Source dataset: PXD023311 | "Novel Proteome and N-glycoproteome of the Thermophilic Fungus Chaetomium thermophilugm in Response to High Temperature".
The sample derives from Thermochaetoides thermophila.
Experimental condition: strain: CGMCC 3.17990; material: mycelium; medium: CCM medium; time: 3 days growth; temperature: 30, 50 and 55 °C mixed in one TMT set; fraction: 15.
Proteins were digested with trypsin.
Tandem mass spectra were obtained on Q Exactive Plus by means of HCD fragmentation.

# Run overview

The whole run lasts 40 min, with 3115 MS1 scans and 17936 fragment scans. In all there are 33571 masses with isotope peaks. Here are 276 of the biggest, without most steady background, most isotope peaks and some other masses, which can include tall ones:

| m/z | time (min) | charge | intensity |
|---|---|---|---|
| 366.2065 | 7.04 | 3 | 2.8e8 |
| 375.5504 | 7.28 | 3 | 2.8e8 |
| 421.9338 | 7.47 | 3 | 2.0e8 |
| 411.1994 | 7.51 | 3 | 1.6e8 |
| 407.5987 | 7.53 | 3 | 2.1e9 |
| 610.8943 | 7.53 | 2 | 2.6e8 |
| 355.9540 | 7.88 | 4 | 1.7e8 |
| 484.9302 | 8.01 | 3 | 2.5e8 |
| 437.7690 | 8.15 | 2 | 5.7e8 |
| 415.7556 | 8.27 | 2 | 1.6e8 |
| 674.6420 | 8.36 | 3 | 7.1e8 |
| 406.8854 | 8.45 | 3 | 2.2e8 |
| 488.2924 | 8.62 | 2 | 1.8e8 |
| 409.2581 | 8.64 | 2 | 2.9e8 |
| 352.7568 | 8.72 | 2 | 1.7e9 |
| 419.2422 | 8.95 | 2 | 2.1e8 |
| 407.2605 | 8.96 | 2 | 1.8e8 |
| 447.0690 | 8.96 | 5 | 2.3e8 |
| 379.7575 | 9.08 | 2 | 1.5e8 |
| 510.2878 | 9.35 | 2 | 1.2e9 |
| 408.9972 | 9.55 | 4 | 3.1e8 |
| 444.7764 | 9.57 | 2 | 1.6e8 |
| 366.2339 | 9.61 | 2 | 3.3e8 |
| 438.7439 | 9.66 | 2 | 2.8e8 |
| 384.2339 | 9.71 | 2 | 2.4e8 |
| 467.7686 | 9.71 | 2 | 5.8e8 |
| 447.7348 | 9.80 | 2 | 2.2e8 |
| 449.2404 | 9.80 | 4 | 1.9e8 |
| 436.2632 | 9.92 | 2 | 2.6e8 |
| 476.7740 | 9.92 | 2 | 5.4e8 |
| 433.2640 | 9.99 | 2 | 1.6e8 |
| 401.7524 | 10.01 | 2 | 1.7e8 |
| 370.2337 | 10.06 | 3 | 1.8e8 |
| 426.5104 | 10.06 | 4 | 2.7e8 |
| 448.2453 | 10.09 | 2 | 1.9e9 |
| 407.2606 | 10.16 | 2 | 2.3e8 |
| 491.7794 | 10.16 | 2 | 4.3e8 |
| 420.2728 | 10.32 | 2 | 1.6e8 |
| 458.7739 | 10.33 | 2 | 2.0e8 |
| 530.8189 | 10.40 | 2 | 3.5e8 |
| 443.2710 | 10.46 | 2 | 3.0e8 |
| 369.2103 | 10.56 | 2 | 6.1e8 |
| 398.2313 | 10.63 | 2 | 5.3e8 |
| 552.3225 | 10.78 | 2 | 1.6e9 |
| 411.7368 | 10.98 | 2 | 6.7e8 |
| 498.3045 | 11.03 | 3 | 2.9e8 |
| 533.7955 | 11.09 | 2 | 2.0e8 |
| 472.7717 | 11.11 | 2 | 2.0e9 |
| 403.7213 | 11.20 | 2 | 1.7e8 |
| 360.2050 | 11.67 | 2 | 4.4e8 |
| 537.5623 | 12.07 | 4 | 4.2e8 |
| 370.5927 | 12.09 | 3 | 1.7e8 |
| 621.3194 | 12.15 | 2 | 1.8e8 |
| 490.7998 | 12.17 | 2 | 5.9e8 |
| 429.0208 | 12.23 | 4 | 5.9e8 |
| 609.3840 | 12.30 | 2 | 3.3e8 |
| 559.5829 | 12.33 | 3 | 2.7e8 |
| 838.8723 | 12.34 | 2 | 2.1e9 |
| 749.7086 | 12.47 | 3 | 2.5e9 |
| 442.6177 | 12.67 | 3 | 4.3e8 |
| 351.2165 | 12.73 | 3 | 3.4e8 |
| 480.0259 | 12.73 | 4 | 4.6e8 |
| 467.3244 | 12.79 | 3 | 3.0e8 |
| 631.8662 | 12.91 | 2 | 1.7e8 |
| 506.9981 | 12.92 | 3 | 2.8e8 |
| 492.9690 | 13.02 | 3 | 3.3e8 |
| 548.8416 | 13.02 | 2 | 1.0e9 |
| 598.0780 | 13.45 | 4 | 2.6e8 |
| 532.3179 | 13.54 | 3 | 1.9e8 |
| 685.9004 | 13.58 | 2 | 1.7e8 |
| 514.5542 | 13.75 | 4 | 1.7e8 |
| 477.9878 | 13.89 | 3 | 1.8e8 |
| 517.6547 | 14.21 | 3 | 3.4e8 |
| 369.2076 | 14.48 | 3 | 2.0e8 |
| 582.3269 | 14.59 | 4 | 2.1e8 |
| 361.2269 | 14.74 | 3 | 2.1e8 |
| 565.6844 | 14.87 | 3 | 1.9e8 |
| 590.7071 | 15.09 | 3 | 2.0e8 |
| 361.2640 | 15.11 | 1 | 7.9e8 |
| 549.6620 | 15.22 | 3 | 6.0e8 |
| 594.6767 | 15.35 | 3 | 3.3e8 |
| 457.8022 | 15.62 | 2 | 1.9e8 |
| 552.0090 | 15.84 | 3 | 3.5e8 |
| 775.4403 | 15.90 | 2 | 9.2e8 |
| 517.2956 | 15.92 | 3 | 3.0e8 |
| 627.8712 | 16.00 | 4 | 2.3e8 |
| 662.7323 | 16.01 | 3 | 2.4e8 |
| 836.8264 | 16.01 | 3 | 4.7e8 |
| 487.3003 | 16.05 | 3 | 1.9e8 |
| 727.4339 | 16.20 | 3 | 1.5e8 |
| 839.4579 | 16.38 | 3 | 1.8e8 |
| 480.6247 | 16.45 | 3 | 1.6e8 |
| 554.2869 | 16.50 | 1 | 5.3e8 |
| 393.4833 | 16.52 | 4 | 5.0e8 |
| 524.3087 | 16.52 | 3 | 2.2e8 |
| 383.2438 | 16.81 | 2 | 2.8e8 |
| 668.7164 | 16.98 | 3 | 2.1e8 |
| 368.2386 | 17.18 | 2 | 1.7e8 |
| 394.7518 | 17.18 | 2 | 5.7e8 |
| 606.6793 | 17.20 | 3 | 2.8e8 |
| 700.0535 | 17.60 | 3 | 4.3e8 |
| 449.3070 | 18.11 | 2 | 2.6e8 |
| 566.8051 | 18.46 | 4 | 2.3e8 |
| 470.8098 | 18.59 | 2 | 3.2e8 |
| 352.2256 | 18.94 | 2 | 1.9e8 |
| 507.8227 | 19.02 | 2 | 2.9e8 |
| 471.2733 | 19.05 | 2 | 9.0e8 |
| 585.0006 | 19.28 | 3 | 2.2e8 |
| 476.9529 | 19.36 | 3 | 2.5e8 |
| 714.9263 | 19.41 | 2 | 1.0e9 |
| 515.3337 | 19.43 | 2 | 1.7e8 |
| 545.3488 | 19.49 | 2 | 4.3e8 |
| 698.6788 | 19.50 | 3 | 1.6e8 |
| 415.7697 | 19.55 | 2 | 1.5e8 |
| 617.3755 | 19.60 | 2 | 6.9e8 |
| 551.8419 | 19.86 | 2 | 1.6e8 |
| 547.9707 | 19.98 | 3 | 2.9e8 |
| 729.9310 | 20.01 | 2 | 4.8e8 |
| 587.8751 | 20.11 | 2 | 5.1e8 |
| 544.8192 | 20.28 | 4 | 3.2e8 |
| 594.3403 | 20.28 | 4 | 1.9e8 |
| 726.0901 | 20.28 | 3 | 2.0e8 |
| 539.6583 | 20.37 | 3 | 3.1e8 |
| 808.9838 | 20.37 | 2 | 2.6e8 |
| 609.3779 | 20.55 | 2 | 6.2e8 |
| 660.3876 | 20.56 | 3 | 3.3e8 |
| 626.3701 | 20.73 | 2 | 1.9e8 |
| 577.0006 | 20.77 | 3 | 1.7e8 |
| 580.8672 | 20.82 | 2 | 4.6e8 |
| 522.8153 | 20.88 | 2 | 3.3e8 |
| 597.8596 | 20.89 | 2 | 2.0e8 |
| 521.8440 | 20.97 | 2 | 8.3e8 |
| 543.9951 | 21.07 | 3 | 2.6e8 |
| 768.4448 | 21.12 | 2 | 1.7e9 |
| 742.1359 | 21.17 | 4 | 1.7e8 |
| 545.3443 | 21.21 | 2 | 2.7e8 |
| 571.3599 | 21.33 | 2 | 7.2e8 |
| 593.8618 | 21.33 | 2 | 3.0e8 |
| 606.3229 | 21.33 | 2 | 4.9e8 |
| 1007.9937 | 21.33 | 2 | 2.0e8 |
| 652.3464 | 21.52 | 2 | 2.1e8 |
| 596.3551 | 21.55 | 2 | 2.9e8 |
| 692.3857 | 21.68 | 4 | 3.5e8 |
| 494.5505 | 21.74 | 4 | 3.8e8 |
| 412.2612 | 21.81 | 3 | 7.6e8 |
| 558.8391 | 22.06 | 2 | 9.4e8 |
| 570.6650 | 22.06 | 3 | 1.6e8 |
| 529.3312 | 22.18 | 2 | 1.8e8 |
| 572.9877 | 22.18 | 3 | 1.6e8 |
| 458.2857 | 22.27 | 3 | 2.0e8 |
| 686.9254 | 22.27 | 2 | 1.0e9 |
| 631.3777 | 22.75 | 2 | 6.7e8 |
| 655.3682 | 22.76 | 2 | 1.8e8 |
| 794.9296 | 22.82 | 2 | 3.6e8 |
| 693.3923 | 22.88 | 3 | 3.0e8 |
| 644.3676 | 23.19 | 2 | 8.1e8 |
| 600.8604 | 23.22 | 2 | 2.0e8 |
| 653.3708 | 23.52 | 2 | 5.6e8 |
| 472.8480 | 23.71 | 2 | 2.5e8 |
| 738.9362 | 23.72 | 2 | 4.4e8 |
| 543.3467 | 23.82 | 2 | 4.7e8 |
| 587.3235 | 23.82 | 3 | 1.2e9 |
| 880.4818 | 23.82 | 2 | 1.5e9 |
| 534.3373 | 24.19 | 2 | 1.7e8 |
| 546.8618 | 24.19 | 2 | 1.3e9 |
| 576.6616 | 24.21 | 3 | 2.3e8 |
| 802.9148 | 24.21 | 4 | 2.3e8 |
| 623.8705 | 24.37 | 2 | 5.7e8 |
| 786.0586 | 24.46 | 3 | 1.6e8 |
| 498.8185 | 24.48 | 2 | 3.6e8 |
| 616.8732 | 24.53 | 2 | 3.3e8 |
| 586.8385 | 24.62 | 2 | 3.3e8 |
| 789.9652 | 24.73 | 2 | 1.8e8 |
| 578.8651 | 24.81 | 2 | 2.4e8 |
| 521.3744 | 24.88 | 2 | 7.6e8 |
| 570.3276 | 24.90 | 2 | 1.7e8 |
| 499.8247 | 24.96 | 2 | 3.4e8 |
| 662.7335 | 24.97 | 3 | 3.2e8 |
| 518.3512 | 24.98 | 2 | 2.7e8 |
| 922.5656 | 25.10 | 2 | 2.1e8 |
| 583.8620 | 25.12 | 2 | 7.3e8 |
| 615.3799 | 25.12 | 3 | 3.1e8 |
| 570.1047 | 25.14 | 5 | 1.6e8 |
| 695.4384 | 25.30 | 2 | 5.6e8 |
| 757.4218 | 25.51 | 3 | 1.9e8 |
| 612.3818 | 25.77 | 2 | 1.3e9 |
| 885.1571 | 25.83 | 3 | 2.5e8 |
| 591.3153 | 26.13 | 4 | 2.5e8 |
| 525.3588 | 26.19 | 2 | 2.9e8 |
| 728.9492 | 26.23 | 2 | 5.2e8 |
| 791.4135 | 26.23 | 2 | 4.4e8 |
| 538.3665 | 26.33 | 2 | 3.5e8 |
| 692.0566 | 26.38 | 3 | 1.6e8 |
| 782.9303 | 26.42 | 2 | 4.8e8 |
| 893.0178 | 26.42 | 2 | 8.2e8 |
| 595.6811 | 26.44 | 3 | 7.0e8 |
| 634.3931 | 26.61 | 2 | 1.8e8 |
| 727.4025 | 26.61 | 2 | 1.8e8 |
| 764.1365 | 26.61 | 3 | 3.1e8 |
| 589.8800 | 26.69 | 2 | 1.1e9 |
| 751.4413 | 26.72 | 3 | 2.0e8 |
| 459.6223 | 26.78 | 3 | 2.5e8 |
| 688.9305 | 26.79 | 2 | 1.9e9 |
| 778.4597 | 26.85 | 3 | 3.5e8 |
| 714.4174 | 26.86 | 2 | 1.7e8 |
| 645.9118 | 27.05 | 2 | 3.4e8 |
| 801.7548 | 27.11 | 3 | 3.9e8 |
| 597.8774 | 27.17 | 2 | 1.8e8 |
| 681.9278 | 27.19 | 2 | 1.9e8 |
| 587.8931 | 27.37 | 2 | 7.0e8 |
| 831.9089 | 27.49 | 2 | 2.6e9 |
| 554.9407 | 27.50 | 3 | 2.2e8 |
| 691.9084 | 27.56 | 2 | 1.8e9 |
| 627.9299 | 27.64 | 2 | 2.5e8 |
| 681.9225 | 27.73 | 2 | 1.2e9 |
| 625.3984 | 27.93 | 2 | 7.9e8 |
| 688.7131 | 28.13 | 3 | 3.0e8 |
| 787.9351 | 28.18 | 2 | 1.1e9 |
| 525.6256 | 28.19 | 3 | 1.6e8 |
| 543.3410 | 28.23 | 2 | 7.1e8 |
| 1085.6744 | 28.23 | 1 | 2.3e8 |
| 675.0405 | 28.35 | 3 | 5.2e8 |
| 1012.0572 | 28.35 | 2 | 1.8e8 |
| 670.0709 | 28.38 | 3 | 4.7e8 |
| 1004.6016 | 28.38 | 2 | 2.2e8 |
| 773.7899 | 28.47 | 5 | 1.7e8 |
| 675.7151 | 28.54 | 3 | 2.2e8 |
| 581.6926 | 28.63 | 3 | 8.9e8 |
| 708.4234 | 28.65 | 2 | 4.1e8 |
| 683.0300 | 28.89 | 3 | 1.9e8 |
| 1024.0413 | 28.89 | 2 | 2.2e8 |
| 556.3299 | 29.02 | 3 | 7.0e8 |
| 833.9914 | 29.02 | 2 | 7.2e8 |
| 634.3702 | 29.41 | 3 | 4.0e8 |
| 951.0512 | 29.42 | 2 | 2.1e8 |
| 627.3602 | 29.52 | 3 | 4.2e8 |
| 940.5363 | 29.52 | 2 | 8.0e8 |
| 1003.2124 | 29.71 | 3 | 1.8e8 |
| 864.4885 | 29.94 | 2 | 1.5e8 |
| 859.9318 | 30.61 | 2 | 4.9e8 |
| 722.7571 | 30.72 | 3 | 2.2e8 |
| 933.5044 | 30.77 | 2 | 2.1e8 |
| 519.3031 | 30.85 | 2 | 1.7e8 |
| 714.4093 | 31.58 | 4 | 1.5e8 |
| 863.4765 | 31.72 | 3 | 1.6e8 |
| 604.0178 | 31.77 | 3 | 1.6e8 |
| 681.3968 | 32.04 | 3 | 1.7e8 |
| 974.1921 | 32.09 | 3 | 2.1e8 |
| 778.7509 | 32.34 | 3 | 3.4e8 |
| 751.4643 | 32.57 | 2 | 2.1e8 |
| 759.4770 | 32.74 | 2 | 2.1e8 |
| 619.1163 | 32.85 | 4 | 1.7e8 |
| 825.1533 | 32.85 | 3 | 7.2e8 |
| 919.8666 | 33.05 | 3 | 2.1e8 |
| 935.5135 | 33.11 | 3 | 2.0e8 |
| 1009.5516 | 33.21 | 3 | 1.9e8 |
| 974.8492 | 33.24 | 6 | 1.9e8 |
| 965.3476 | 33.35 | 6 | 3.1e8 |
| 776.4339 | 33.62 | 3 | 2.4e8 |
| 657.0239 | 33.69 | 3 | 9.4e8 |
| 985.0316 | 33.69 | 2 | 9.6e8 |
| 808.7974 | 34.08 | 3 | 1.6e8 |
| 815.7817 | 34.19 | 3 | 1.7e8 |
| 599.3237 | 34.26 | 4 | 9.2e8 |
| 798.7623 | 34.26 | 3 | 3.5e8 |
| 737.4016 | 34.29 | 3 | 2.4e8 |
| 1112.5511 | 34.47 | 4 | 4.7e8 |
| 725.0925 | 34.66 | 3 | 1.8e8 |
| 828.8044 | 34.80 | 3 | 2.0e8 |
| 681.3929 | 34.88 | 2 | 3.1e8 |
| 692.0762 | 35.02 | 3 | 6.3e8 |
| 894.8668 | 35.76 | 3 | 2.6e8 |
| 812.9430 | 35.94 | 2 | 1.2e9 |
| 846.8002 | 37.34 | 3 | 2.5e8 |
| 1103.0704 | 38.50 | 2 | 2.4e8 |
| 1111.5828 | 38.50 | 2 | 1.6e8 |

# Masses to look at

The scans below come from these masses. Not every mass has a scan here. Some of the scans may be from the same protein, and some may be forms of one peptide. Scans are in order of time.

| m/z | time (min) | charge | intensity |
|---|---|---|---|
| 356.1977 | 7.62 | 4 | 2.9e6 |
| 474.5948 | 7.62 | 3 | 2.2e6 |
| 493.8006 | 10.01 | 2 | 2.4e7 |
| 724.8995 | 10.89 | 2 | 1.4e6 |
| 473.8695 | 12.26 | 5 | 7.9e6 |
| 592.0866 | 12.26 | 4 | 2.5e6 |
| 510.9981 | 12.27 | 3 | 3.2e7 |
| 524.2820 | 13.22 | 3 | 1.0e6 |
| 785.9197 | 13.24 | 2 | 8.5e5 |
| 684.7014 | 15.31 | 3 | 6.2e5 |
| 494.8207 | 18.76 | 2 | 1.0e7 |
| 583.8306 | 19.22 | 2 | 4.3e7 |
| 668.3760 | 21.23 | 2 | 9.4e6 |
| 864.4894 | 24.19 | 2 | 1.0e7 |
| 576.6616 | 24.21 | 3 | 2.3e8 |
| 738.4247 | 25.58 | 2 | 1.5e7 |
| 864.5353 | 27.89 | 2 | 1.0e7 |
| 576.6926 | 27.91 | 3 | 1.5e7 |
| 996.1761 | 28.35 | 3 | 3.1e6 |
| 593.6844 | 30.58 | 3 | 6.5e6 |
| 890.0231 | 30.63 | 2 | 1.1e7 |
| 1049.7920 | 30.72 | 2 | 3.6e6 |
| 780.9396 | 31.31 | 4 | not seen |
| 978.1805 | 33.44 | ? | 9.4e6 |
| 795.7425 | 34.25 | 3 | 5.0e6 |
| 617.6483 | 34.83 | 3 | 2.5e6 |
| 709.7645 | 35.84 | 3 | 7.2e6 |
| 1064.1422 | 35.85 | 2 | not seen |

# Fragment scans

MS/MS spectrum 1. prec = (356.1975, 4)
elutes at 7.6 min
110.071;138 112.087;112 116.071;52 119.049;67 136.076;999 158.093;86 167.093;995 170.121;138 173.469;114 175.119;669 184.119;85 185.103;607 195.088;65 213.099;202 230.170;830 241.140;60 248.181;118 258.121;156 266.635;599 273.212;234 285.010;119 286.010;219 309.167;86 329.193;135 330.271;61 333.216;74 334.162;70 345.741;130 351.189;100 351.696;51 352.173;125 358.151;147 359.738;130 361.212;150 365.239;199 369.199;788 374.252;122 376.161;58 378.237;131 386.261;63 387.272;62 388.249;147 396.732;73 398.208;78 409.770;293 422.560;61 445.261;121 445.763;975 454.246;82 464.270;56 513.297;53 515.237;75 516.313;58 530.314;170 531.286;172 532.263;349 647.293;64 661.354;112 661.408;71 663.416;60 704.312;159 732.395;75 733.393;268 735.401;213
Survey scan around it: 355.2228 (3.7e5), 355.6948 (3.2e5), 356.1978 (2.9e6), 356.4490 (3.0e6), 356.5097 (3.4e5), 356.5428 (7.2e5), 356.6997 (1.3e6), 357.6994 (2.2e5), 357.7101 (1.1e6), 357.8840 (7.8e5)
Ion assignments:
110.071  imm H
112.087  imm R-NH3
136.076  imm Y
158.093  y1-NH3
175.119  y1
185.103  y2 2+
230.170  cleaved tag
258.121  y3-NH3 2+
266.635  y3 2+
333.216  a1
351.189  y2-H2O
351.696  prec-H2O 4+
352.173  y2-NH3
358.151  int(YH[+57.0215])
359.738  b2 2+
361.212  b1
369.199  y2
388.249  b3 2+
445.763  b4 2+
515.237  y3-NH3
530.314  int(K[+229.1629]GD)
531.286  y6 2+
532.263  y3
647.293  y4
704.312  y5
Possible peptides:
  [+229.1629]-MK[+229.1629]GDYH[+57.0215]R, 90%

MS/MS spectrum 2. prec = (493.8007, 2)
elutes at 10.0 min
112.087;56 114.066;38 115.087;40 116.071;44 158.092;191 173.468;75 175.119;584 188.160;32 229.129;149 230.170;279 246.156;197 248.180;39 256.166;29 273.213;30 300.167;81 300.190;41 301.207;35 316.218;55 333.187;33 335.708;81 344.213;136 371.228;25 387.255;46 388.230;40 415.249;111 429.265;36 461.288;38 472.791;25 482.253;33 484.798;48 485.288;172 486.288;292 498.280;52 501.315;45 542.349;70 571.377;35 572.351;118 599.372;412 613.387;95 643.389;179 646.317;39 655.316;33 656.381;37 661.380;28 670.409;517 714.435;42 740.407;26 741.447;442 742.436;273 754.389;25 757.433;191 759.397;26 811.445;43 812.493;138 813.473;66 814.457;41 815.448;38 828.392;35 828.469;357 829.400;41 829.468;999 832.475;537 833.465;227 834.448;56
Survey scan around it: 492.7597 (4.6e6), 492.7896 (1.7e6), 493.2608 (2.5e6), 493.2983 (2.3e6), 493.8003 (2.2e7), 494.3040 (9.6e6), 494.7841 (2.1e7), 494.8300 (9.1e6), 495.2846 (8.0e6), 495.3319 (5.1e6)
Ion assignments:
112.087  imm R-NH3
158.092  y1-NH3
175.119  y1
229.129  y2-NH3
230.170  cleaved tag
246.156  y2
256.166  int(AAL)
300.167  y3-NH3
316.218  a1
344.213  b1
387.255  a2
388.230  y4
415.249  b2
484.798  prec-H2O 2+
485.288  prec-NH3 2+
486.288  b3
501.315  y5
571.377  a4
572.351  y6
599.372  b4
643.389  y7
670.409  b5
741.447  b6
Possible peptides:
  [+229.1629]-NAALAAAR, 99%

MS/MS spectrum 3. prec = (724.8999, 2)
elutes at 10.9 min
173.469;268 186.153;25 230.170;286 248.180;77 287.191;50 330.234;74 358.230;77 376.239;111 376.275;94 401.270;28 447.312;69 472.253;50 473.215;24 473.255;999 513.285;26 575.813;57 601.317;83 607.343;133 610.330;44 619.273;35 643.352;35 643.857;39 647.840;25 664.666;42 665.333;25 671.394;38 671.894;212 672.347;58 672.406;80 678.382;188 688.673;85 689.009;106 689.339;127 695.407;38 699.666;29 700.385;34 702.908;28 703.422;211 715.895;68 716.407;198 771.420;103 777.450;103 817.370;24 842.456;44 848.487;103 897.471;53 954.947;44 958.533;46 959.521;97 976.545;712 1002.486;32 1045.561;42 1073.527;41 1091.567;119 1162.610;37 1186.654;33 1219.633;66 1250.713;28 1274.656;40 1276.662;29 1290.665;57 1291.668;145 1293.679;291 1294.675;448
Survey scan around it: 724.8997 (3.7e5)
Ion assignments:
230.170  cleaved tag
287.191  b1
330.234  a2
358.230  b2
376.275  y1
447.312  y2
473.255  b3
601.317  b4
607.343  y3
672.347  b5
678.382  y4
715.895  prec-H2O 2+
771.420  b6
777.450  y5
842.456  b7
848.487  y6
959.521  y7-NH3
976.545  y7
1002.486  b8
1073.527  b9
1091.567  y8
1162.610  y9
Possible peptides:
  [+229.1629]-GAN[+0.9840]QAVAC[+57.0215]AK[+229.1629], 99%

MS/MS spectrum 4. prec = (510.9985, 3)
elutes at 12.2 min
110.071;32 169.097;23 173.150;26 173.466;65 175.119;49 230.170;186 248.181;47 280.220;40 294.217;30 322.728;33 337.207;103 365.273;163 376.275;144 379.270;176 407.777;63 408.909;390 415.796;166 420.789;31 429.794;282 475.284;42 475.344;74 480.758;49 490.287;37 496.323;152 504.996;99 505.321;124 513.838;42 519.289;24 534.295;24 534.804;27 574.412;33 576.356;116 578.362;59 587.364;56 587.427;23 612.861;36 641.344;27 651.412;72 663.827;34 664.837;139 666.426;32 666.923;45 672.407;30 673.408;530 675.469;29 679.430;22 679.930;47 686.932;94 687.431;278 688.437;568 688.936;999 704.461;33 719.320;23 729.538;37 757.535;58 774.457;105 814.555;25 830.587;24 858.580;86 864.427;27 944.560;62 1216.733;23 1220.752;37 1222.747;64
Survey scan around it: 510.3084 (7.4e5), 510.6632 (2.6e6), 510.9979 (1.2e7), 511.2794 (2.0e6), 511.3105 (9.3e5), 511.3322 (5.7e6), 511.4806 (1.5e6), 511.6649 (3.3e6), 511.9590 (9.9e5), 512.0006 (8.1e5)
Ion assignments:
230.170  cleaved tag
294.217  b1 2+
322.728  b2 2+
337.207  y4 2+
376.275  y1
379.270  b3 2+
420.789  b4-H2O 2+
429.794  b4 2+
504.996  prec-H2O 3+
505.321  y2
513.838  b6 2+
576.356  y3
578.362  b7 2+
587.427  b1
673.408  y4
729.538  a3
757.535  b3
774.457  y5
830.587  a4
858.580  b4
944.560  y7
Possible peptides:
  [+229.1629]-K[+229.1629]GLTPAEK[+229.1629], 99%

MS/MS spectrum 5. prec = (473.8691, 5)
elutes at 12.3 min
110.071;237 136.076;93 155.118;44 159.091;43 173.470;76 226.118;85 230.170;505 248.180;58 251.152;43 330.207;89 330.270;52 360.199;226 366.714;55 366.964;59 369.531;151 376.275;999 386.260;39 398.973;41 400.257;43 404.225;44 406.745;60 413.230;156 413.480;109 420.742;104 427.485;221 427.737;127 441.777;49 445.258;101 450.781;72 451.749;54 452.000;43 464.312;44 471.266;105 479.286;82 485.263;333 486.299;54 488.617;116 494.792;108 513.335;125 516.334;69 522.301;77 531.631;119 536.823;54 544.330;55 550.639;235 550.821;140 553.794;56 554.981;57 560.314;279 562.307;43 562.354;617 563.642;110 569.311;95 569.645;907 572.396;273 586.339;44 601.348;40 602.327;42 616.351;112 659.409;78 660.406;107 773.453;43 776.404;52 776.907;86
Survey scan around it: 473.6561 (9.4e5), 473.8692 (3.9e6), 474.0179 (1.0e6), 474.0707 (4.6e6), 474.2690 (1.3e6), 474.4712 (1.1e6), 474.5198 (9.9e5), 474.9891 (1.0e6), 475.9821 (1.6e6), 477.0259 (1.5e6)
Ion assignments:
110.071  imm H
159.091  imm W
230.170  cleaved tag
251.152  b2 2+
330.207  y3 2+
369.531  b7 3+
376.275  y1
420.742  b5 2+
451.749  y6 2+
485.263  b6 2+
488.617  b8 3+
531.631  b9 3+
544.330  int(K[+229.1629]EG)
550.639  b10 3+
553.794  b7 2+
562.354  y2
569.645  b11 3+
601.348  int(K[+229.1629]EGG)
659.409  y3
773.453  y5
Possible peptides:
  [+229.1629]-DRPIEEHK[+229.1629]EGGPWK[+229.1629], 90%

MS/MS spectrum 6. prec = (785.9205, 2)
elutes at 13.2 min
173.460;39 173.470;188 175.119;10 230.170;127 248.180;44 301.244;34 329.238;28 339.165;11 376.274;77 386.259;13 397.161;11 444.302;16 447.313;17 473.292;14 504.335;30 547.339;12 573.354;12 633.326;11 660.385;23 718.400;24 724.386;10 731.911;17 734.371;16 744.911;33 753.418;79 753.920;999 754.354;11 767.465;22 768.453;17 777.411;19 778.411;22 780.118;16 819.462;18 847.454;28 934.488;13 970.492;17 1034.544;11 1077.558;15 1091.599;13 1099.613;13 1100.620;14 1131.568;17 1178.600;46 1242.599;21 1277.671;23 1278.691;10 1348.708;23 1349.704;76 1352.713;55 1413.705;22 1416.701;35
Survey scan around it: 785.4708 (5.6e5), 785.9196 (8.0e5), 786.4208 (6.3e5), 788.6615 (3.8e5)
Ion assignments:
230.170  cleaved tag
301.244  a1
329.238  b1
376.274  y1
386.259  b2
473.292  b3
573.354  y3-CH4SO
633.326  b4
660.385  y4-CH4SO
724.386  y4
734.371  b5
753.920  prec-CH4SO 2+
777.411  prec-NH3 2+
819.462  y5-H2O
847.454  b6
934.488  b7
1034.544  y7-CH4SO
1131.568  b9-CH4SO
1178.600  y9-CH4SO
1242.599  y9
Possible peptides:
  [+229.1629]-VGSC[+57.0215]TISM[+15.9949]NK[+229.1629], 90%

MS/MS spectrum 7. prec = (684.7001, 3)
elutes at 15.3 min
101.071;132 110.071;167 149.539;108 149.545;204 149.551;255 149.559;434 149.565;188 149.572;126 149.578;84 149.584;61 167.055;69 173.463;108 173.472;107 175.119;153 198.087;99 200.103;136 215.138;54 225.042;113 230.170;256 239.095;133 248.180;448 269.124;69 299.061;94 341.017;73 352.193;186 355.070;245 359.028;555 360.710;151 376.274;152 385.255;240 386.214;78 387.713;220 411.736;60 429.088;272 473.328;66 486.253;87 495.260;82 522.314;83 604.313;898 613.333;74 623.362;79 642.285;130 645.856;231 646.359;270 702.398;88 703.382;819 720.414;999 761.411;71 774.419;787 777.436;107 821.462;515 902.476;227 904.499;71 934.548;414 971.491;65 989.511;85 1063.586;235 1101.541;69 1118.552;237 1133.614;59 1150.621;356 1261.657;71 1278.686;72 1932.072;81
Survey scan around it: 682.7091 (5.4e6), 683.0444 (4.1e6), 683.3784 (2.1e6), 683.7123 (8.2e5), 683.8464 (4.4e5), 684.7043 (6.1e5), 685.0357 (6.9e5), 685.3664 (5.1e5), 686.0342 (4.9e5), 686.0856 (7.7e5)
Ion assignments:
101.071  imm Q
110.071  imm H
175.119  y1
200.103  int(AQ)
215.138  int(LT)
230.170  cleaved tag
352.193  y6-NH3 2+
360.710  y6 2+
385.255  y3
522.314  y4
604.313  b4
623.362  y5
702.398  y6-H2O
703.382  b5
720.414  y6
774.419  b6
821.462  y7
902.476  b7
934.548  y8
971.491  b8-H2O
989.511  b8
1063.586  y9
1118.552  b9
1150.621  y10
1261.657  y11-NH3
1278.686  y11
Possible peptides:
  [+229.1629]-SATDVAQSELTPTHPIR, 99%

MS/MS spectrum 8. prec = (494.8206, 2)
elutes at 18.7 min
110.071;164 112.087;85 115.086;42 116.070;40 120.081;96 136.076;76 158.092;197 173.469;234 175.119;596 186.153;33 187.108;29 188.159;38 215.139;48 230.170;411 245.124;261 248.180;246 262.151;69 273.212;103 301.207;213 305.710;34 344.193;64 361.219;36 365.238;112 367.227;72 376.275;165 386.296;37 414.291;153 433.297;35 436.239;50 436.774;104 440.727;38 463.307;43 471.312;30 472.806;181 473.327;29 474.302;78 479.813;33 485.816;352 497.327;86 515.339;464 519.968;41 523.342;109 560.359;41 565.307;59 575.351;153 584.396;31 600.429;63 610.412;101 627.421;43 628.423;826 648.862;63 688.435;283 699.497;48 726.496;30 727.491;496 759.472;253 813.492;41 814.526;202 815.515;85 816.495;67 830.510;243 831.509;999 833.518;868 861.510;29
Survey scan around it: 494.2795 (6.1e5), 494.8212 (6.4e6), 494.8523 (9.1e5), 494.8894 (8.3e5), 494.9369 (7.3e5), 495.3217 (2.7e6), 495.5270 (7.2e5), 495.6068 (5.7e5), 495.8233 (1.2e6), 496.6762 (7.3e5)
Ion assignments:
112.087  imm R-NH3
158.092  y1-NH3
175.119  y1
187.108  int(VS)
215.139  int(LT)
230.170  cleaved tag
245.124  y2-NH3
262.151  y2
273.212  a1
301.207  b1
344.193  y3-NH3
361.219  y3
386.296  a2
414.291  b2
474.302  y4
485.816  prec-H2O 2+
497.327  b3-H2O
515.339  b3
575.351  y5
600.429  a4
610.412  b4-H2O
628.423  b4
688.435  y6
699.497  a5
727.491  b5
814.526  b6
Possible peptides:
  [+229.1629]-ALTLVSR, 99%

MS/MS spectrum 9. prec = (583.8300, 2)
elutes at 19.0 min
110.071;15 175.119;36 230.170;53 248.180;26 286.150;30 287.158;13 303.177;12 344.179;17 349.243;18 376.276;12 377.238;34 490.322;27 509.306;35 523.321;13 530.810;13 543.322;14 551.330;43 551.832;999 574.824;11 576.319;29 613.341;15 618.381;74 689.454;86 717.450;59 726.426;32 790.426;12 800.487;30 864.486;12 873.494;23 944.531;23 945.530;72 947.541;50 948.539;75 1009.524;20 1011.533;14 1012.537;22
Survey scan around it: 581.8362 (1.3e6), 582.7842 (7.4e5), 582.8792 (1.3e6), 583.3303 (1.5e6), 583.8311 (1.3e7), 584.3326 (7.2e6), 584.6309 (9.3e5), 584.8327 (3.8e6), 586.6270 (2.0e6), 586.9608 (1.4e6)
Ion assignments:
175.119  y1
230.170  cleaved tag
286.150  y2-NH3
303.177  y2
349.243  a1
377.238  b1
490.322  b2
551.832  prec-CH4SO 2+
574.824  prec-H2O 2+
613.341  y5-CH4SO
618.381  b3
689.454  a4
717.450  b4
726.426  y6-CH4SO
790.426  y6
800.487  b5-CH4SO
864.486  b5
Possible peptides:
  [+229.1629]-FLQVM[+15.9949]QR, 99%

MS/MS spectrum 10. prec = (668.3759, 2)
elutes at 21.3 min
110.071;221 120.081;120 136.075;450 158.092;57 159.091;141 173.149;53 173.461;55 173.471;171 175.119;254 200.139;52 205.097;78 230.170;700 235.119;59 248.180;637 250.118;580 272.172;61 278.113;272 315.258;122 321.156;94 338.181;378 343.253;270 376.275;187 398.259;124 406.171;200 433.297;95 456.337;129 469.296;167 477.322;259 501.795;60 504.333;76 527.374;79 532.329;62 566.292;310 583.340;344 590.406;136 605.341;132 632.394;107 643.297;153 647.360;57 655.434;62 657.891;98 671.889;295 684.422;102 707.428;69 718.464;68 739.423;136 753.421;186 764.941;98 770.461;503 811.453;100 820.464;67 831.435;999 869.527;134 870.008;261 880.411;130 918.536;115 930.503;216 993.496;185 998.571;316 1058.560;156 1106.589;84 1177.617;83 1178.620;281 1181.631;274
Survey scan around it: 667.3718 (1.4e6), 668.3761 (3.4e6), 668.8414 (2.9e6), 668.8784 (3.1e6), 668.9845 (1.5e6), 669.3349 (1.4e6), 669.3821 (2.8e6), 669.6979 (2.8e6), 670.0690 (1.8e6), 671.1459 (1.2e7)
Ion assignments:
136.075  imm Y
158.092  y1-NH3
175.119  y1
230.170  cleaved tag
315.258  a1
321.156  y2-NH3
338.181  y2
343.253  b1
456.337  b2
527.374  b3
566.292  y4
655.434  b4
770.461  b5
869.527  b6
880.411  y7
993.496  y8
998.571  b7
Possible peptides:
  [+229.1629]-LLAQDVEYR, 99%

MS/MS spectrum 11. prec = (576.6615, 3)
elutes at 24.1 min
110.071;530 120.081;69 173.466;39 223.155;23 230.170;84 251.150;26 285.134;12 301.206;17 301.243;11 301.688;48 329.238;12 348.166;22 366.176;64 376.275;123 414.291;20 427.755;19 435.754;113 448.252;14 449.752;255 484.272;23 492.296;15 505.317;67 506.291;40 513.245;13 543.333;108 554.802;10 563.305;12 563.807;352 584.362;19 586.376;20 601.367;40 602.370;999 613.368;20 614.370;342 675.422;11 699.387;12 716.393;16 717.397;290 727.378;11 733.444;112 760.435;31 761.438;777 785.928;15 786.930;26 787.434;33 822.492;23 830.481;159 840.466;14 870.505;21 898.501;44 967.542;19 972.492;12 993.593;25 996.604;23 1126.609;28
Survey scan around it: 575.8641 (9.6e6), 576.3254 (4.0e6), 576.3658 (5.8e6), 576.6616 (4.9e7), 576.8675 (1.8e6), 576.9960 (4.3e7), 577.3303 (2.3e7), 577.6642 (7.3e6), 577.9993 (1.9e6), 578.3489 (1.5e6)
Ion assignments:
110.071  imm H
120.081  imm F
223.155  int(HL-CO)
230.170  cleaved tag
251.150  int(HL)
285.134  int(FH)
301.206  b1
301.688  y3 2+
366.176  int(HLD)
376.275  y1
414.291  b2
449.752  b6 2+
484.272  y6 2+
505.317  y2
506.291  b7 2+
513.245  int(FHLD)
543.333  b3
554.802  b8-H2O 2+
563.807  b8 2+
584.362  y3-H2O
586.376  a4
602.370  y3
614.370  b4
699.387  y4-H2O
717.397  y4
733.444  a5
761.438  b5
830.481  y5
870.505  a6
898.501  b6
967.542  y6
1126.609  b8
Possible peptides:
  [+229.1629]-ALEAFHLDPEK[+229.1629], 99%

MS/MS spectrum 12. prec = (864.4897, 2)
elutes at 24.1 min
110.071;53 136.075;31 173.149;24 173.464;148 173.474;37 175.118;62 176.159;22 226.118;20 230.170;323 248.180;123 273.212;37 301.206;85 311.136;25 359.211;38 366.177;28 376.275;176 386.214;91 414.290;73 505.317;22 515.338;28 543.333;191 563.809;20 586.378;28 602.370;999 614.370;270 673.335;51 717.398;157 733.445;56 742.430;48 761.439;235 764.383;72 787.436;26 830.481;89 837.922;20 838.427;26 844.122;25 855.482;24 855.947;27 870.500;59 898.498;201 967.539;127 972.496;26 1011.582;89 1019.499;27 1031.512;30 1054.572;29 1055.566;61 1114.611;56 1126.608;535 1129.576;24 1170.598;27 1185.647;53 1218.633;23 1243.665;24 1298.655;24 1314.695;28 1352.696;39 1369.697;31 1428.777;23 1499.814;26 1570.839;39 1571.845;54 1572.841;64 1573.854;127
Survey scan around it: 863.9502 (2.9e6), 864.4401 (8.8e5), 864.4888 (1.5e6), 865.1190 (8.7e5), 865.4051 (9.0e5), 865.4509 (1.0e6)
The same neutral mass as scan 11, in a different charge state and at about the same time. The peaks in common include that scan's b8, b8 2+, y1, y2, y3, y4, y5 and y6.
Ion assignments:
110.071  imm H
230.170  cleaved tag
273.212  a1
301.206  b1
366.177  int(HLD)
376.275  y1
414.290  b2
505.317  y2
515.338  a3
543.333  b3
563.809  b8 2+
586.378  a4
602.370  y3
614.370  b4
717.398  y4
733.445  a5
761.439  b5
830.481  y5
855.482  prec-H2O 2+
870.500  a6
898.498  b6
967.539  y6
1011.582  b7
1114.611  y7
1126.608  b8
1185.647  y8
1314.695  y9
1352.696  b10
Possible peptides:
  [+229.1629]-ALEAFHLDPEK[+229.1629], 99%

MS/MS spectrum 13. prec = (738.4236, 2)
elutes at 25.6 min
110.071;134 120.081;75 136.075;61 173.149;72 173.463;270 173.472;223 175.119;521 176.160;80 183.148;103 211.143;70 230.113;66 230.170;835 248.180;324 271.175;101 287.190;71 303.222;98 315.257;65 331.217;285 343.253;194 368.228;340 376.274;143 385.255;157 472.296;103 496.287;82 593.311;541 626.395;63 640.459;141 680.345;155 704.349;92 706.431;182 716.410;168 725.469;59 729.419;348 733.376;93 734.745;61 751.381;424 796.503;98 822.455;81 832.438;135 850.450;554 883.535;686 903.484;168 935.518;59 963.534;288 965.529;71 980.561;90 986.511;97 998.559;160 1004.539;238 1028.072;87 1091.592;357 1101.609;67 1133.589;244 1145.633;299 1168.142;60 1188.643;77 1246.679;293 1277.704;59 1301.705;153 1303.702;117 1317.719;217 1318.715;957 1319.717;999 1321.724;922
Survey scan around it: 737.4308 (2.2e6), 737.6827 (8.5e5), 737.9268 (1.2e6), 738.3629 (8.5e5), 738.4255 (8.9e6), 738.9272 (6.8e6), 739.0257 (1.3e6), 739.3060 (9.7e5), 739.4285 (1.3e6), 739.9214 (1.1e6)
Ion assignments:
120.081  imm F
175.119  y1
183.148  int(PL-CO)
211.143  int(PL)
230.170  cleaved tag
271.175  y2-NH3
303.222  a1
331.217  b1
368.228  y3-NH3
385.255  y3
496.287  y4-NH3
593.311  b3
626.395  y5
680.345  b4
725.469  y6
729.419  prec-H2O 2+
733.376  b5-H2O
751.381  b5
796.503  y7
822.455  a6
832.438  b6-H2O
850.450  b6
883.535  y8
963.534  b7
998.559  y9
1091.592  b8
1145.633  y10
1188.643  b9
Possible peptides:
  [+229.1629]-TFDSAVLQPLR, 99%

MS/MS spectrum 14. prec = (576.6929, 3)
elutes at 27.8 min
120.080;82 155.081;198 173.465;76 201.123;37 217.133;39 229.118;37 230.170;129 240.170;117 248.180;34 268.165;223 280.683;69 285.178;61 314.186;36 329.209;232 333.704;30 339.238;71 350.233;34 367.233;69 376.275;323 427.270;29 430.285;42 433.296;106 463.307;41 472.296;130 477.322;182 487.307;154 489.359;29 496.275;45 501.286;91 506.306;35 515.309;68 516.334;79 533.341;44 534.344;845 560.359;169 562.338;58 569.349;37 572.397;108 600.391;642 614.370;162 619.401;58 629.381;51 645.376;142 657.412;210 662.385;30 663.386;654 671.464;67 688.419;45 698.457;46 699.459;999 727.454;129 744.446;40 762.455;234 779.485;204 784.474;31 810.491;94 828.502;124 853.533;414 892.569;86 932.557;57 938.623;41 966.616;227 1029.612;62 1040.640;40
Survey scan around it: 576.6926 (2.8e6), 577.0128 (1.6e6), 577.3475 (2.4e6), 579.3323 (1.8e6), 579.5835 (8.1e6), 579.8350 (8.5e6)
Ion assignments:
155.081  int(PG)
201.123  int(VE-CO)
229.118  int(VE)
230.170  cleaved tag
268.165  int(PGL)
367.233  int(GIVP)
376.275  y1
430.285  b2
477.322  y2
487.307  b3
496.275  int(PGLVE)
506.306  y8-H2O 2+
515.309  y8 2+
516.334  y3-H2O
534.344  y3
572.397  a4
600.391  b4
645.376  y4-H2O
663.386  y4
671.464  a5
699.459  b5
744.446  y5-H2O
762.455  y5
853.533  b7
932.557  y7
938.623  a8
966.616  b8
1029.612  y8
Possible peptides:
  [+229.1629]-SIGIVPGLVEGTK[+229.1629], 99%
Apparently also in the isolation window: [+229.1629]-AAEILTPFPPSK[+229.1629]/3 at m/z 577.02, with y2 463.307, b3 501.286, y3 560.359, b4 614.370, y4 657.412, b5 727.454, b6 828.502

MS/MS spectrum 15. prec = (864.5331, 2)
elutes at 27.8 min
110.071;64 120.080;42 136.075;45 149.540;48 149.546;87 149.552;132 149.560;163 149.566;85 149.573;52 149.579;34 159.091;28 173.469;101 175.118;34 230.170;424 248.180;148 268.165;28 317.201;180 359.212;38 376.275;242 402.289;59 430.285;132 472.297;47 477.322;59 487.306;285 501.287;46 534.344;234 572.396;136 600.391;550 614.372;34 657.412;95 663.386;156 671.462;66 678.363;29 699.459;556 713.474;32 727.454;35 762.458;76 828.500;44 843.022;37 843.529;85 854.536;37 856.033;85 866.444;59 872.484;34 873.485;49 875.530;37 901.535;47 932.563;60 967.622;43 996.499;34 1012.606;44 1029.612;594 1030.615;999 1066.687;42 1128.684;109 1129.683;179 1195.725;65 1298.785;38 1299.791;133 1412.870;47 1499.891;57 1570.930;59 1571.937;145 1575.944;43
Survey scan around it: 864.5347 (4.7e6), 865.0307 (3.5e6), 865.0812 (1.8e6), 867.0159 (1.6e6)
The same neutral mass as scan 14, at another charge and at about the same time. Recurring here: scan 14's b5, y1, y2, y3, y4, y5, y7 and y8.
Ion assignments:
230.170  cleaved tag
268.165  int(PGL)
317.201  b1
376.275  y1
402.289  a2
430.285  b2
477.322  y2
487.306  b3
534.344  y3
572.396  a4
600.391  b4
663.386  y4
671.462  a5
699.459  b5
762.458  y5
875.530  y6
932.563  y7
1029.612  y8
1128.684  y9
1298.785  y11
Possible peptides:
  [+229.1629]-SIGIVPGLVEGTK[+229.1629], 99%

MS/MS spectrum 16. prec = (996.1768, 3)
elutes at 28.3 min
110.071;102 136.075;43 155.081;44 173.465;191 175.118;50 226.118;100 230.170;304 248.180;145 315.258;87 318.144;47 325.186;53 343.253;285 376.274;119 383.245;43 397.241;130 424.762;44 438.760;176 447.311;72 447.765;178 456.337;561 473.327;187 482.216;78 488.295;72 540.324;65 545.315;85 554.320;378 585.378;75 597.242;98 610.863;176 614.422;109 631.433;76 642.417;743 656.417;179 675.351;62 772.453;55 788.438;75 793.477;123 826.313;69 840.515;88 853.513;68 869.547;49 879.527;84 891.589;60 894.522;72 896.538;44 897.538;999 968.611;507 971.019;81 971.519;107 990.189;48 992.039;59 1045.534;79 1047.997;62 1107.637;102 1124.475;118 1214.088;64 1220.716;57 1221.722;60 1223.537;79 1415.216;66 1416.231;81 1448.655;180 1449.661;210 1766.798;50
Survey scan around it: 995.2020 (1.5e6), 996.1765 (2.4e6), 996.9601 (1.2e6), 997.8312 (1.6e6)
Ion assignments:
110.071  imm H
136.075  imm Y
175.118  y1
230.170  cleaved tag
315.258  a1
318.144  int(PGY)
325.186  int(NLP)
343.253  b1
397.241  b5 2+
438.760  b6-H2O 2+
447.765  b6 2+
456.337  b2
482.216  y3
488.295  b7-H2O 2+
545.315  b8-H2O 2+
554.320  b8 2+
585.378  b3
597.242  y4
610.863  b9 2+
656.417  b4
793.477  b5
826.313  y6
894.522  b6
1107.637  b8
1124.475  y9
1220.716  b9
1221.722  b9 isotope
1223.537  y10
1448.655  y12
1449.661  y12 isotope
Possible peptides:
  [+229.1629]-LIEAHTVNLPGYPQVNALNDDFC[+57.0215]R with an M+1 precursor, 99%

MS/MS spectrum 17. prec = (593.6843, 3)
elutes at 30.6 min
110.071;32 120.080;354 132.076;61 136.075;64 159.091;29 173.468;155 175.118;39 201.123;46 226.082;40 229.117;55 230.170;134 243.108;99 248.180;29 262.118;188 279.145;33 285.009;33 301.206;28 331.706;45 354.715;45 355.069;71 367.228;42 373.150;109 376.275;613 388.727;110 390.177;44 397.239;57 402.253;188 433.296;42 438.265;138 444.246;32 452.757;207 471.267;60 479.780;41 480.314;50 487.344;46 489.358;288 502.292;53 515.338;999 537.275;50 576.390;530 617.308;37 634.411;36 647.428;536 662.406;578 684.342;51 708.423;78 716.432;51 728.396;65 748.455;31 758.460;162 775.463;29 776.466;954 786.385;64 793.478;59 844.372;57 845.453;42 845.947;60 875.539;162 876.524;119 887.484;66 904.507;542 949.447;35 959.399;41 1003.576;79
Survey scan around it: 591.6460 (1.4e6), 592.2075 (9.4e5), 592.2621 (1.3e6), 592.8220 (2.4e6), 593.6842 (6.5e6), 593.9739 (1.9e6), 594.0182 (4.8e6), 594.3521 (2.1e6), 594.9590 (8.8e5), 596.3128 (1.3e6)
Ion assignments:
120.080  imm F
201.123  int(SL)
229.117  int(VE)
230.170  cleaved tag
243.108  int(NQ)
262.118  int(FN)
376.275  y1
390.177  int(FNQ)
402.253  b2
487.344  a3
489.358  y2
515.338  b3
576.390  y3
634.411  a4
647.428  y4
662.406  b4
758.460  y5-H2O
875.539  y6
887.484  b6-NH3
904.507  b6
1003.576  b7
Possible peptides:
  [+229.1629]-TAIFNQVEASLK[+229.1629], 99%

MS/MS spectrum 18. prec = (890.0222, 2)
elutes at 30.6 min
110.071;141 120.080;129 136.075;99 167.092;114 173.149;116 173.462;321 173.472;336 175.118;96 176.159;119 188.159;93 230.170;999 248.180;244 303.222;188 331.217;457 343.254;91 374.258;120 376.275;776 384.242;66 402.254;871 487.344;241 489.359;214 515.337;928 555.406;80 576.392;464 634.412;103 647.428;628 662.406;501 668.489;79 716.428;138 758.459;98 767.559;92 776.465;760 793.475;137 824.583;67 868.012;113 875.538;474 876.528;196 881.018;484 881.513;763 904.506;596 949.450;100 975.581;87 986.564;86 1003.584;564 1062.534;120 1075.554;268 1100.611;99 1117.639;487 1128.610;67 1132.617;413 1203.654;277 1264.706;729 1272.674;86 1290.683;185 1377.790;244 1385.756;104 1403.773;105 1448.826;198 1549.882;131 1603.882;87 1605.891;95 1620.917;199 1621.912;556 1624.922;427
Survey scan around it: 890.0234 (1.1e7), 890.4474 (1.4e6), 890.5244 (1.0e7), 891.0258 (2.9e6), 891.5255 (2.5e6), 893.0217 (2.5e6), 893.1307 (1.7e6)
Same neutral mass as scan 17, in a different charge state and at about the same time. Recurring here: that scan's b4, b6, b7, y1, y2, y3, y4 and y6.
Ion assignments:
120.080  imm F
230.170  cleaved tag
303.222  a1
331.217  b1
374.258  a2
376.275  y1
384.242  b2-H2O
402.254  b2
487.344  a3
489.359  y2
515.337  b3
576.392  y3
634.412  a4
647.428  y4
662.406  b4
758.459  y5-H2O
875.538  y6
881.018  prec-H2O 2+
881.513  prec-NH3 2+
904.506  b6
975.581  a7
1003.584  b7
1100.611  y8-NH3
1117.639  y8
1132.617  b8
1203.654  b9
1264.706  y9
1272.674  b10-H2O
1290.683  b10
1377.790  y10
1385.756  b11-H2O
1403.773  b11
1448.826  y11
Possible peptides:
  [+229.1629]-TAIFNQVEASLK[+229.1629], 99%

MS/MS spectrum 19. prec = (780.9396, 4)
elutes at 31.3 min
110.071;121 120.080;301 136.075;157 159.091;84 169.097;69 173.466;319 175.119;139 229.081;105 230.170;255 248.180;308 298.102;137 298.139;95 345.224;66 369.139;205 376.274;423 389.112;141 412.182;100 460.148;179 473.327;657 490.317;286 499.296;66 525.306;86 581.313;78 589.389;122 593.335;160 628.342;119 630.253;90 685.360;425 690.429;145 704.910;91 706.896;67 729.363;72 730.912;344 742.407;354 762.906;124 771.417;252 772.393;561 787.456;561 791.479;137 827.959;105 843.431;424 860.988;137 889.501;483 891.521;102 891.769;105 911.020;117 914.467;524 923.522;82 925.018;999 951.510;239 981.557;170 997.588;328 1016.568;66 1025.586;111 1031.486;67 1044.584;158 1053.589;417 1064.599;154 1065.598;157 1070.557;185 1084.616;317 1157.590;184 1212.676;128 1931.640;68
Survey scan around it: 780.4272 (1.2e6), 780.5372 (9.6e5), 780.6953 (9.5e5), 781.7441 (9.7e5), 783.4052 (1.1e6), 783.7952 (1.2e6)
Ion assignments:
110.071  imm H
120.080  imm F
169.097  int(PA)
175.119  y1
230.170  cleaved tag
298.139  int(PEA)
345.224  y3
525.306  b12 3+
593.335  b14 3+
628.342  y6
685.360  y7
730.912  b11 2+
742.407  b4
772.393  y8
787.456  b12 2+
843.431  y9
860.988  b13 2+
889.501  b14 2+
914.467  y10
925.018  b15 2+
981.557  b16 2+
1016.568  b17-NH3 2+
1044.584  b18-H2O 2+
1053.589  b18 2+
1070.557  y12
1157.590  y13
Possible peptides:
  [+229.1629]-HFLDPTRPPAVLFGAISGVAASGGPEAVR with an M+2 precursor, 90%

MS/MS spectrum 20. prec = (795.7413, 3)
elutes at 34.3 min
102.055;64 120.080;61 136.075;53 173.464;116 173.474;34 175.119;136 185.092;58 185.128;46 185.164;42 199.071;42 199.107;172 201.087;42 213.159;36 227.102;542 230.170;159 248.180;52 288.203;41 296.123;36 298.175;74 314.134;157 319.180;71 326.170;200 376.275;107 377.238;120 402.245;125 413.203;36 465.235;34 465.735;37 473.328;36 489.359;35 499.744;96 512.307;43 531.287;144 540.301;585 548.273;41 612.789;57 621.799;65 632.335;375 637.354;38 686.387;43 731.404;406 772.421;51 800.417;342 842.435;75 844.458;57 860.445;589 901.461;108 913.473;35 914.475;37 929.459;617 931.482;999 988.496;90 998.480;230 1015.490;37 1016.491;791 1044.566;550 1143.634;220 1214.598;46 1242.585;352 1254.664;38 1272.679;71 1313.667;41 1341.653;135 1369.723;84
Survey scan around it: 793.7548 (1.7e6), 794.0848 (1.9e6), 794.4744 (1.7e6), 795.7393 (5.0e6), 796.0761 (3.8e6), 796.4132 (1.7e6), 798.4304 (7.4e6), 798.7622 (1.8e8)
Ion assignments:
102.055  imm E
120.080  imm F
136.075  imm Y
175.119  y1
185.092  int(SP)
185.128  int(LA)
185.164  int(VL-CO)
199.107  int(PE-CO)
201.087  int(AE)
213.159  int(VL)
227.102  int(PE)
230.170  cleaved tag
288.203  y2
296.123  int(ESP-H2O)
314.134  int(ESP)
326.170  int(PEV)
377.238  b1
402.245  y3
413.203  int(SPEV)
512.307  a2
531.287  y4
540.301  b2
632.335  y5
637.354  b3
731.404  y6
772.421  a4
800.417  b4
842.435  y7-H2O
860.445  y7
901.461  a5
913.473  y8-H2O
914.475  y8-H2O isotope
929.459  b5
931.482  y8
988.496  a6
998.480  b6-H2O
1016.491  b6
1044.566  y9
1143.634  y10
1214.598  a8
1242.585  b8
1254.664  y11-H2O
1272.679  y11
1313.667  a9
1341.653  b9
1369.723  y12
Possible peptides:
  [+229.1629]-FYPYESPEVLAEVTENLR, 99%

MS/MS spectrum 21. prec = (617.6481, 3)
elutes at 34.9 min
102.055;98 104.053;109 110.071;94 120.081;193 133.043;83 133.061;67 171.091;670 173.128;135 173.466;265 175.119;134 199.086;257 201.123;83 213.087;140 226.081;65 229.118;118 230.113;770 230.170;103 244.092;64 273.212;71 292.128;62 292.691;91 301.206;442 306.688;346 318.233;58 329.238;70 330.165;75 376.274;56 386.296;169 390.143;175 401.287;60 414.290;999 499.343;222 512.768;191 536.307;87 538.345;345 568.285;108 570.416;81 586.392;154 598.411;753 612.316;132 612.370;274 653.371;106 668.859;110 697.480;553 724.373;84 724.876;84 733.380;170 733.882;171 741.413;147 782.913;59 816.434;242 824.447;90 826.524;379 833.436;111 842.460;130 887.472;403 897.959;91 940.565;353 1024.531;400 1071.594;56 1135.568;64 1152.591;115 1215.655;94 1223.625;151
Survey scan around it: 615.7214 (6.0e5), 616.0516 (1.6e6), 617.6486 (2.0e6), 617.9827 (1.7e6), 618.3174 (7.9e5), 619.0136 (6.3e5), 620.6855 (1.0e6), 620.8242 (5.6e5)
Ion assignments:
102.055  imm E
104.053  imm M
120.081  imm F
133.043  imm C(cam)
133.061  y1
213.087  y2-NH3
230.113  y2
230.170  cleaved tag
292.128  int(SGF)
329.238  b1
390.143  y3
499.343  b3
570.416  a4
598.411  b4
697.480  b5
826.524  b6
940.565  b7
1071.594  b8
1215.655  b10
Possible peptides:
  [+229.1629]-VLGVVENMSGFVC[+57.0215]PN, 99%

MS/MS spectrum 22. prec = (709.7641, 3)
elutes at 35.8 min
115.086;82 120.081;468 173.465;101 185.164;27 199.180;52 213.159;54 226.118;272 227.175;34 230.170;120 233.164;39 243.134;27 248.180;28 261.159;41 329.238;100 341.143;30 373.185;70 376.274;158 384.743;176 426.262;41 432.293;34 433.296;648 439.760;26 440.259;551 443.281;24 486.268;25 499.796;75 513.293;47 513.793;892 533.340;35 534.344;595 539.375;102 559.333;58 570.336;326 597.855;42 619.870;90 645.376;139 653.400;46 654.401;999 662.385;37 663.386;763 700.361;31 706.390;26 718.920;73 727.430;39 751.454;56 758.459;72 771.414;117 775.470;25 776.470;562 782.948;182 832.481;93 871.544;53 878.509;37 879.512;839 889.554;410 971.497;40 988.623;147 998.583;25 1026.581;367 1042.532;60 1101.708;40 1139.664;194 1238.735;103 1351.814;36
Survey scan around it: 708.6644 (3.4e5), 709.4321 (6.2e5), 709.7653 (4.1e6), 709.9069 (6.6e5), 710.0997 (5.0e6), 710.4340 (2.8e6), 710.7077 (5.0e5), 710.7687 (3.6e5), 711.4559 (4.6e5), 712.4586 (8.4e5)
Ion assignments:
120.081  imm F
185.164  int(LV-CO)
199.180  int(LI-CO)
213.159  int(LV)
226.118  int(PQ)
227.175  int(LI)
230.170  cleaved tag
233.164  int(FL-CO)
243.134  int(IE)
261.159  int(FL)
329.238  b1
341.143  int(DPQ)
373.185  int(PQF)
376.274  y1
433.296  y2
486.268  int(PQFL)
534.344  y3
539.375  b3
645.376  y4-H2O
654.401  b4
663.386  y4
751.454  b5
758.459  y5-H2O
776.470  y5
871.544  y6-H2O
879.512  b6
889.554  y6
988.623  y7
998.583  a7
1026.581  b7
1101.708  y8
1139.664  b8
1238.735  b9
1351.814  b10
Possible peptides:
  [+229.1629]-VPIDPQFLVLIETGK[+229.1629], 99%

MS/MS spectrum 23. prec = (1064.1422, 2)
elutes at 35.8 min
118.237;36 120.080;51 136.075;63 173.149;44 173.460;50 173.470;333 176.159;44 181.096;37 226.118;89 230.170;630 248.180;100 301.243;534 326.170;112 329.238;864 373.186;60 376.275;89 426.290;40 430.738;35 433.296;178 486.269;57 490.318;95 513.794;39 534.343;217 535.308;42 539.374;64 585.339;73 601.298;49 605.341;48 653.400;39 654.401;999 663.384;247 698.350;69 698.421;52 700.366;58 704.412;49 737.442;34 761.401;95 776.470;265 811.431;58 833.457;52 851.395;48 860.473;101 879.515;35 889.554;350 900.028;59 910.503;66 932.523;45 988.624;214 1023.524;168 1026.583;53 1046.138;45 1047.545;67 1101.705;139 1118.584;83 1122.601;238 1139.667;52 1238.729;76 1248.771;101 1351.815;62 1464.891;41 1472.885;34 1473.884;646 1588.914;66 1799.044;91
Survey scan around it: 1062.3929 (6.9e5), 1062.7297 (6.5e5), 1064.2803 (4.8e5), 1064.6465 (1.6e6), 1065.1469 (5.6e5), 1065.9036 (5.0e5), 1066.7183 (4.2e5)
The same neutral mass as scan 22, at another charge and at about the same time. Recurring here: that scan's y1, y2, y3, y4, y5, y6, y7 and y8.
Ion assignments:
120.080  imm F
226.118  int(PQ)
230.170  cleaved tag
301.243  a1
326.170  int(PID)
329.238  b1
373.186  int(PQF)
376.275  y1
426.290  b2
433.296  y2
486.269  int(PQFL)
534.343  y3
539.374  b3
585.339  int(PQFLV)
654.401  b4
663.384  y4
698.350  int(PIDPQF)
698.421  int(PQFLVL)
737.442  y11 2+
776.470  y5
879.515  b6
889.554  y6
900.028  y14 2+
988.624  y7
1026.583  b7
1101.705  y8
1139.667  b8
1238.729  b9
1248.771  y9
1351.815  b10
1464.891  b11
1473.884  y11
1588.914  y12
1799.044  y14
Possible peptides:
  [+229.1629]-VPIDPQFLVLIETGK[+229.1629], 99%

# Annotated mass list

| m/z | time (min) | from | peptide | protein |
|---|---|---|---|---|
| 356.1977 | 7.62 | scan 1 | [+229.1629]-MK[+229.1629]GDYH[+57.0215]R | 14-3-3 domain-containing protein (G0SBN0) |
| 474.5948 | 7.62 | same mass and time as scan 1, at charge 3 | [+229.1629]-MK[+229.1629]GDYH[+57.0215]R | 14-3-3 domain-containing protein (G0SBN0) |
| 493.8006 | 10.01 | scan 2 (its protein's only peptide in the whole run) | [+229.1629]-NAALAAAR | Alpha,alpha-trehalose phosphate synthase subunit-like protein (G0SC30) (rests on one peptide) |
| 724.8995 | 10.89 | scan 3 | [+229.1629]-GAN[+0.9840]QAVAC[+57.0215]AK[+229.1629] | Ribokinase (G0S3T6) |
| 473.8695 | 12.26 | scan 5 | [+229.1629]-DRPIEEHK[+229.1629]EGGPWK[+229.1629] | Ribokinase (G0S3T6) |
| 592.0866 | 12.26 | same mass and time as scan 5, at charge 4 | [+229.1629]-DRPIEEHK[+229.1629]EGGPWK[+229.1629] | Ribokinase (G0S3T6) |
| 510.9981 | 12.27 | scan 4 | [+229.1629]-K[+229.1629]GLTPAEK[+229.1629] | Ribokinase (G0S3T6) |
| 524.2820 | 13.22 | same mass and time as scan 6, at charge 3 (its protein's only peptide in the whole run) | [+229.1629]-VGSC[+57.0215]TISM[+15.9949]NK[+229.1629] | Exosome complex component RRP45 (G0S755) (rests on one peptide) |
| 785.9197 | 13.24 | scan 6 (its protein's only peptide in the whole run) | [+229.1629]-VGSC[+57.0215]TISM[+15.9949]NK[+229.1629] | Exosome complex component RRP45 (G0S755) (rests on one peptide) |
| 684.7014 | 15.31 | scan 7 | [+229.1629]-SATDVAQSELTPTHPIR | 14-3-3 domain-containing protein (G0SBN0) |
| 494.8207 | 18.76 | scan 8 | [+229.1629]-ALTLVSR | von willebrand factor (VWF) type A domain-containing protein (G0S6B4) |
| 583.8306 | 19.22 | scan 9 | [+229.1629]-FLQVM[+15.9949]QR | 40S ribosomal protein S22-like protein (G0SHI0) |
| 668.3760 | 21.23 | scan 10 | [+229.1629]-LLAQDVEYR | TBP-associated factor 6 (G0S770) |
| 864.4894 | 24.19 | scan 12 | [+229.1629]-ALEAFHLDPEK[+229.1629] | Serine hydroxymethyltransferase (G0S282) |
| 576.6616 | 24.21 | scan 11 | [+229.1629]-ALEAFHLDPEK[+229.1629] | Serine hydroxymethyltransferase (G0S282) |
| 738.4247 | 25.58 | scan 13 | [+229.1629]-TFDSAVLQPLR | TBP-associated factor 6 (G0S770) |
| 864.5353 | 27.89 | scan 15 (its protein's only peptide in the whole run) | [+229.1629]-SIGIVPGLVEGTK[+229.1629] | Maintenance of telomere capping protein 1 (G0SI47) (rests on one peptide) |
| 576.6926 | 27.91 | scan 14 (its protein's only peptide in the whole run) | [+229.1629]-SIGIVPGLVEGTK[+229.1629] | Maintenance of telomere capping protein 1 (G0SI47) (rests on one peptide) |
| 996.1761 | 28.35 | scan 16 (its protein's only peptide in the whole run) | [+229.1629]-LIEAHTVNLPGYPQVNALNDDFC[+57.0215]R with an M+1 precursor | Glucanase (G0S9G3) (rests on one peptide) |
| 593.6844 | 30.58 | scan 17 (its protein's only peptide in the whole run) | [+229.1629]-TAIFNQVEASLK[+229.1629] | Putative aryl-alcohol protein (G0S9N9) (rests on one peptide) |
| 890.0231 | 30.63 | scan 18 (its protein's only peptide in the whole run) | [+229.1629]-TAIFNQVEASLK[+229.1629] | Putative aryl-alcohol protein (G0S9N9) (rests on one peptide) |
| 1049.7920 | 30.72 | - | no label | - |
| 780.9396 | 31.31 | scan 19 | [+229.1629]-HFLDPTRPPAVLFGAISGVAASGGPEAVR with an M+2 precursor | TBP-associated factor 6 (G0S770) |
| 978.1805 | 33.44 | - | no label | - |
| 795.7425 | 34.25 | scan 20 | [+229.1629]-FYPYESPEVLAEVTENLR | von willebrand factor (VWF) type A domain-containing protein (G0S6B4) |
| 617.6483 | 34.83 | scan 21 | [+229.1629]-VLGVVENMSGFVC[+57.0215]PN | Cytosolic Fe-S cluster assembling factor cfd1-like protein (G0SH86) |
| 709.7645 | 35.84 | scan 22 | [+229.1629]-VPIDPQFLVLIETGK[+229.1629] | Cytosolic Fe-S cluster assembling factor cfd1-like protein (G0SH86) |
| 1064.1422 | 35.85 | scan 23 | [+229.1629]-VPIDPQFLVLIETGK[+229.1629] | Cytosolic Fe-S cluster assembling factor cfd1-like protein (G0SH86) |

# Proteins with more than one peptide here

- Scans 1 and 7: 2 peptides of 14-3-3 domain-containing protein (CTHT_0054160, G0SBN0, Chaetomium thermophilum). These scans cover residues 125-131 and 155-171 of its 269 residues.
- Scans 3, 4 and 5: 3 peptides of Ribokinase (CTHT_0030580, G0S3T6, Chaetomium thermophilum). These scans cover residues 43-52, 56-69 and 261-268 of its 330 residues.
- Scans 8 and 20: 2 peptides of von willebrand factor (VWF) type A domain-containing protein (CTHT_0026150, G0S6B4, Chaetomium thermophilum). These scans cover residues 398-415 and 972-978 of its 1161 residues.
- Scans 10, 13 and 19: 3 peptides of TBP-associated factor 6 (CTHT_0027640, G0S770, Chaetomium thermophilum). These scans cover residues 34-42, 351-379 and 388-398 of its 480 residues.
- Scans 21, 22 and 23: 2 peptides of Cytosolic Fe-S cluster assembling factor cfd1-like protein (CTHT_0069100, G0SH86, Chaetomium thermophilum). These scans cover residues 187-201 and 229-243 of its 310 residues.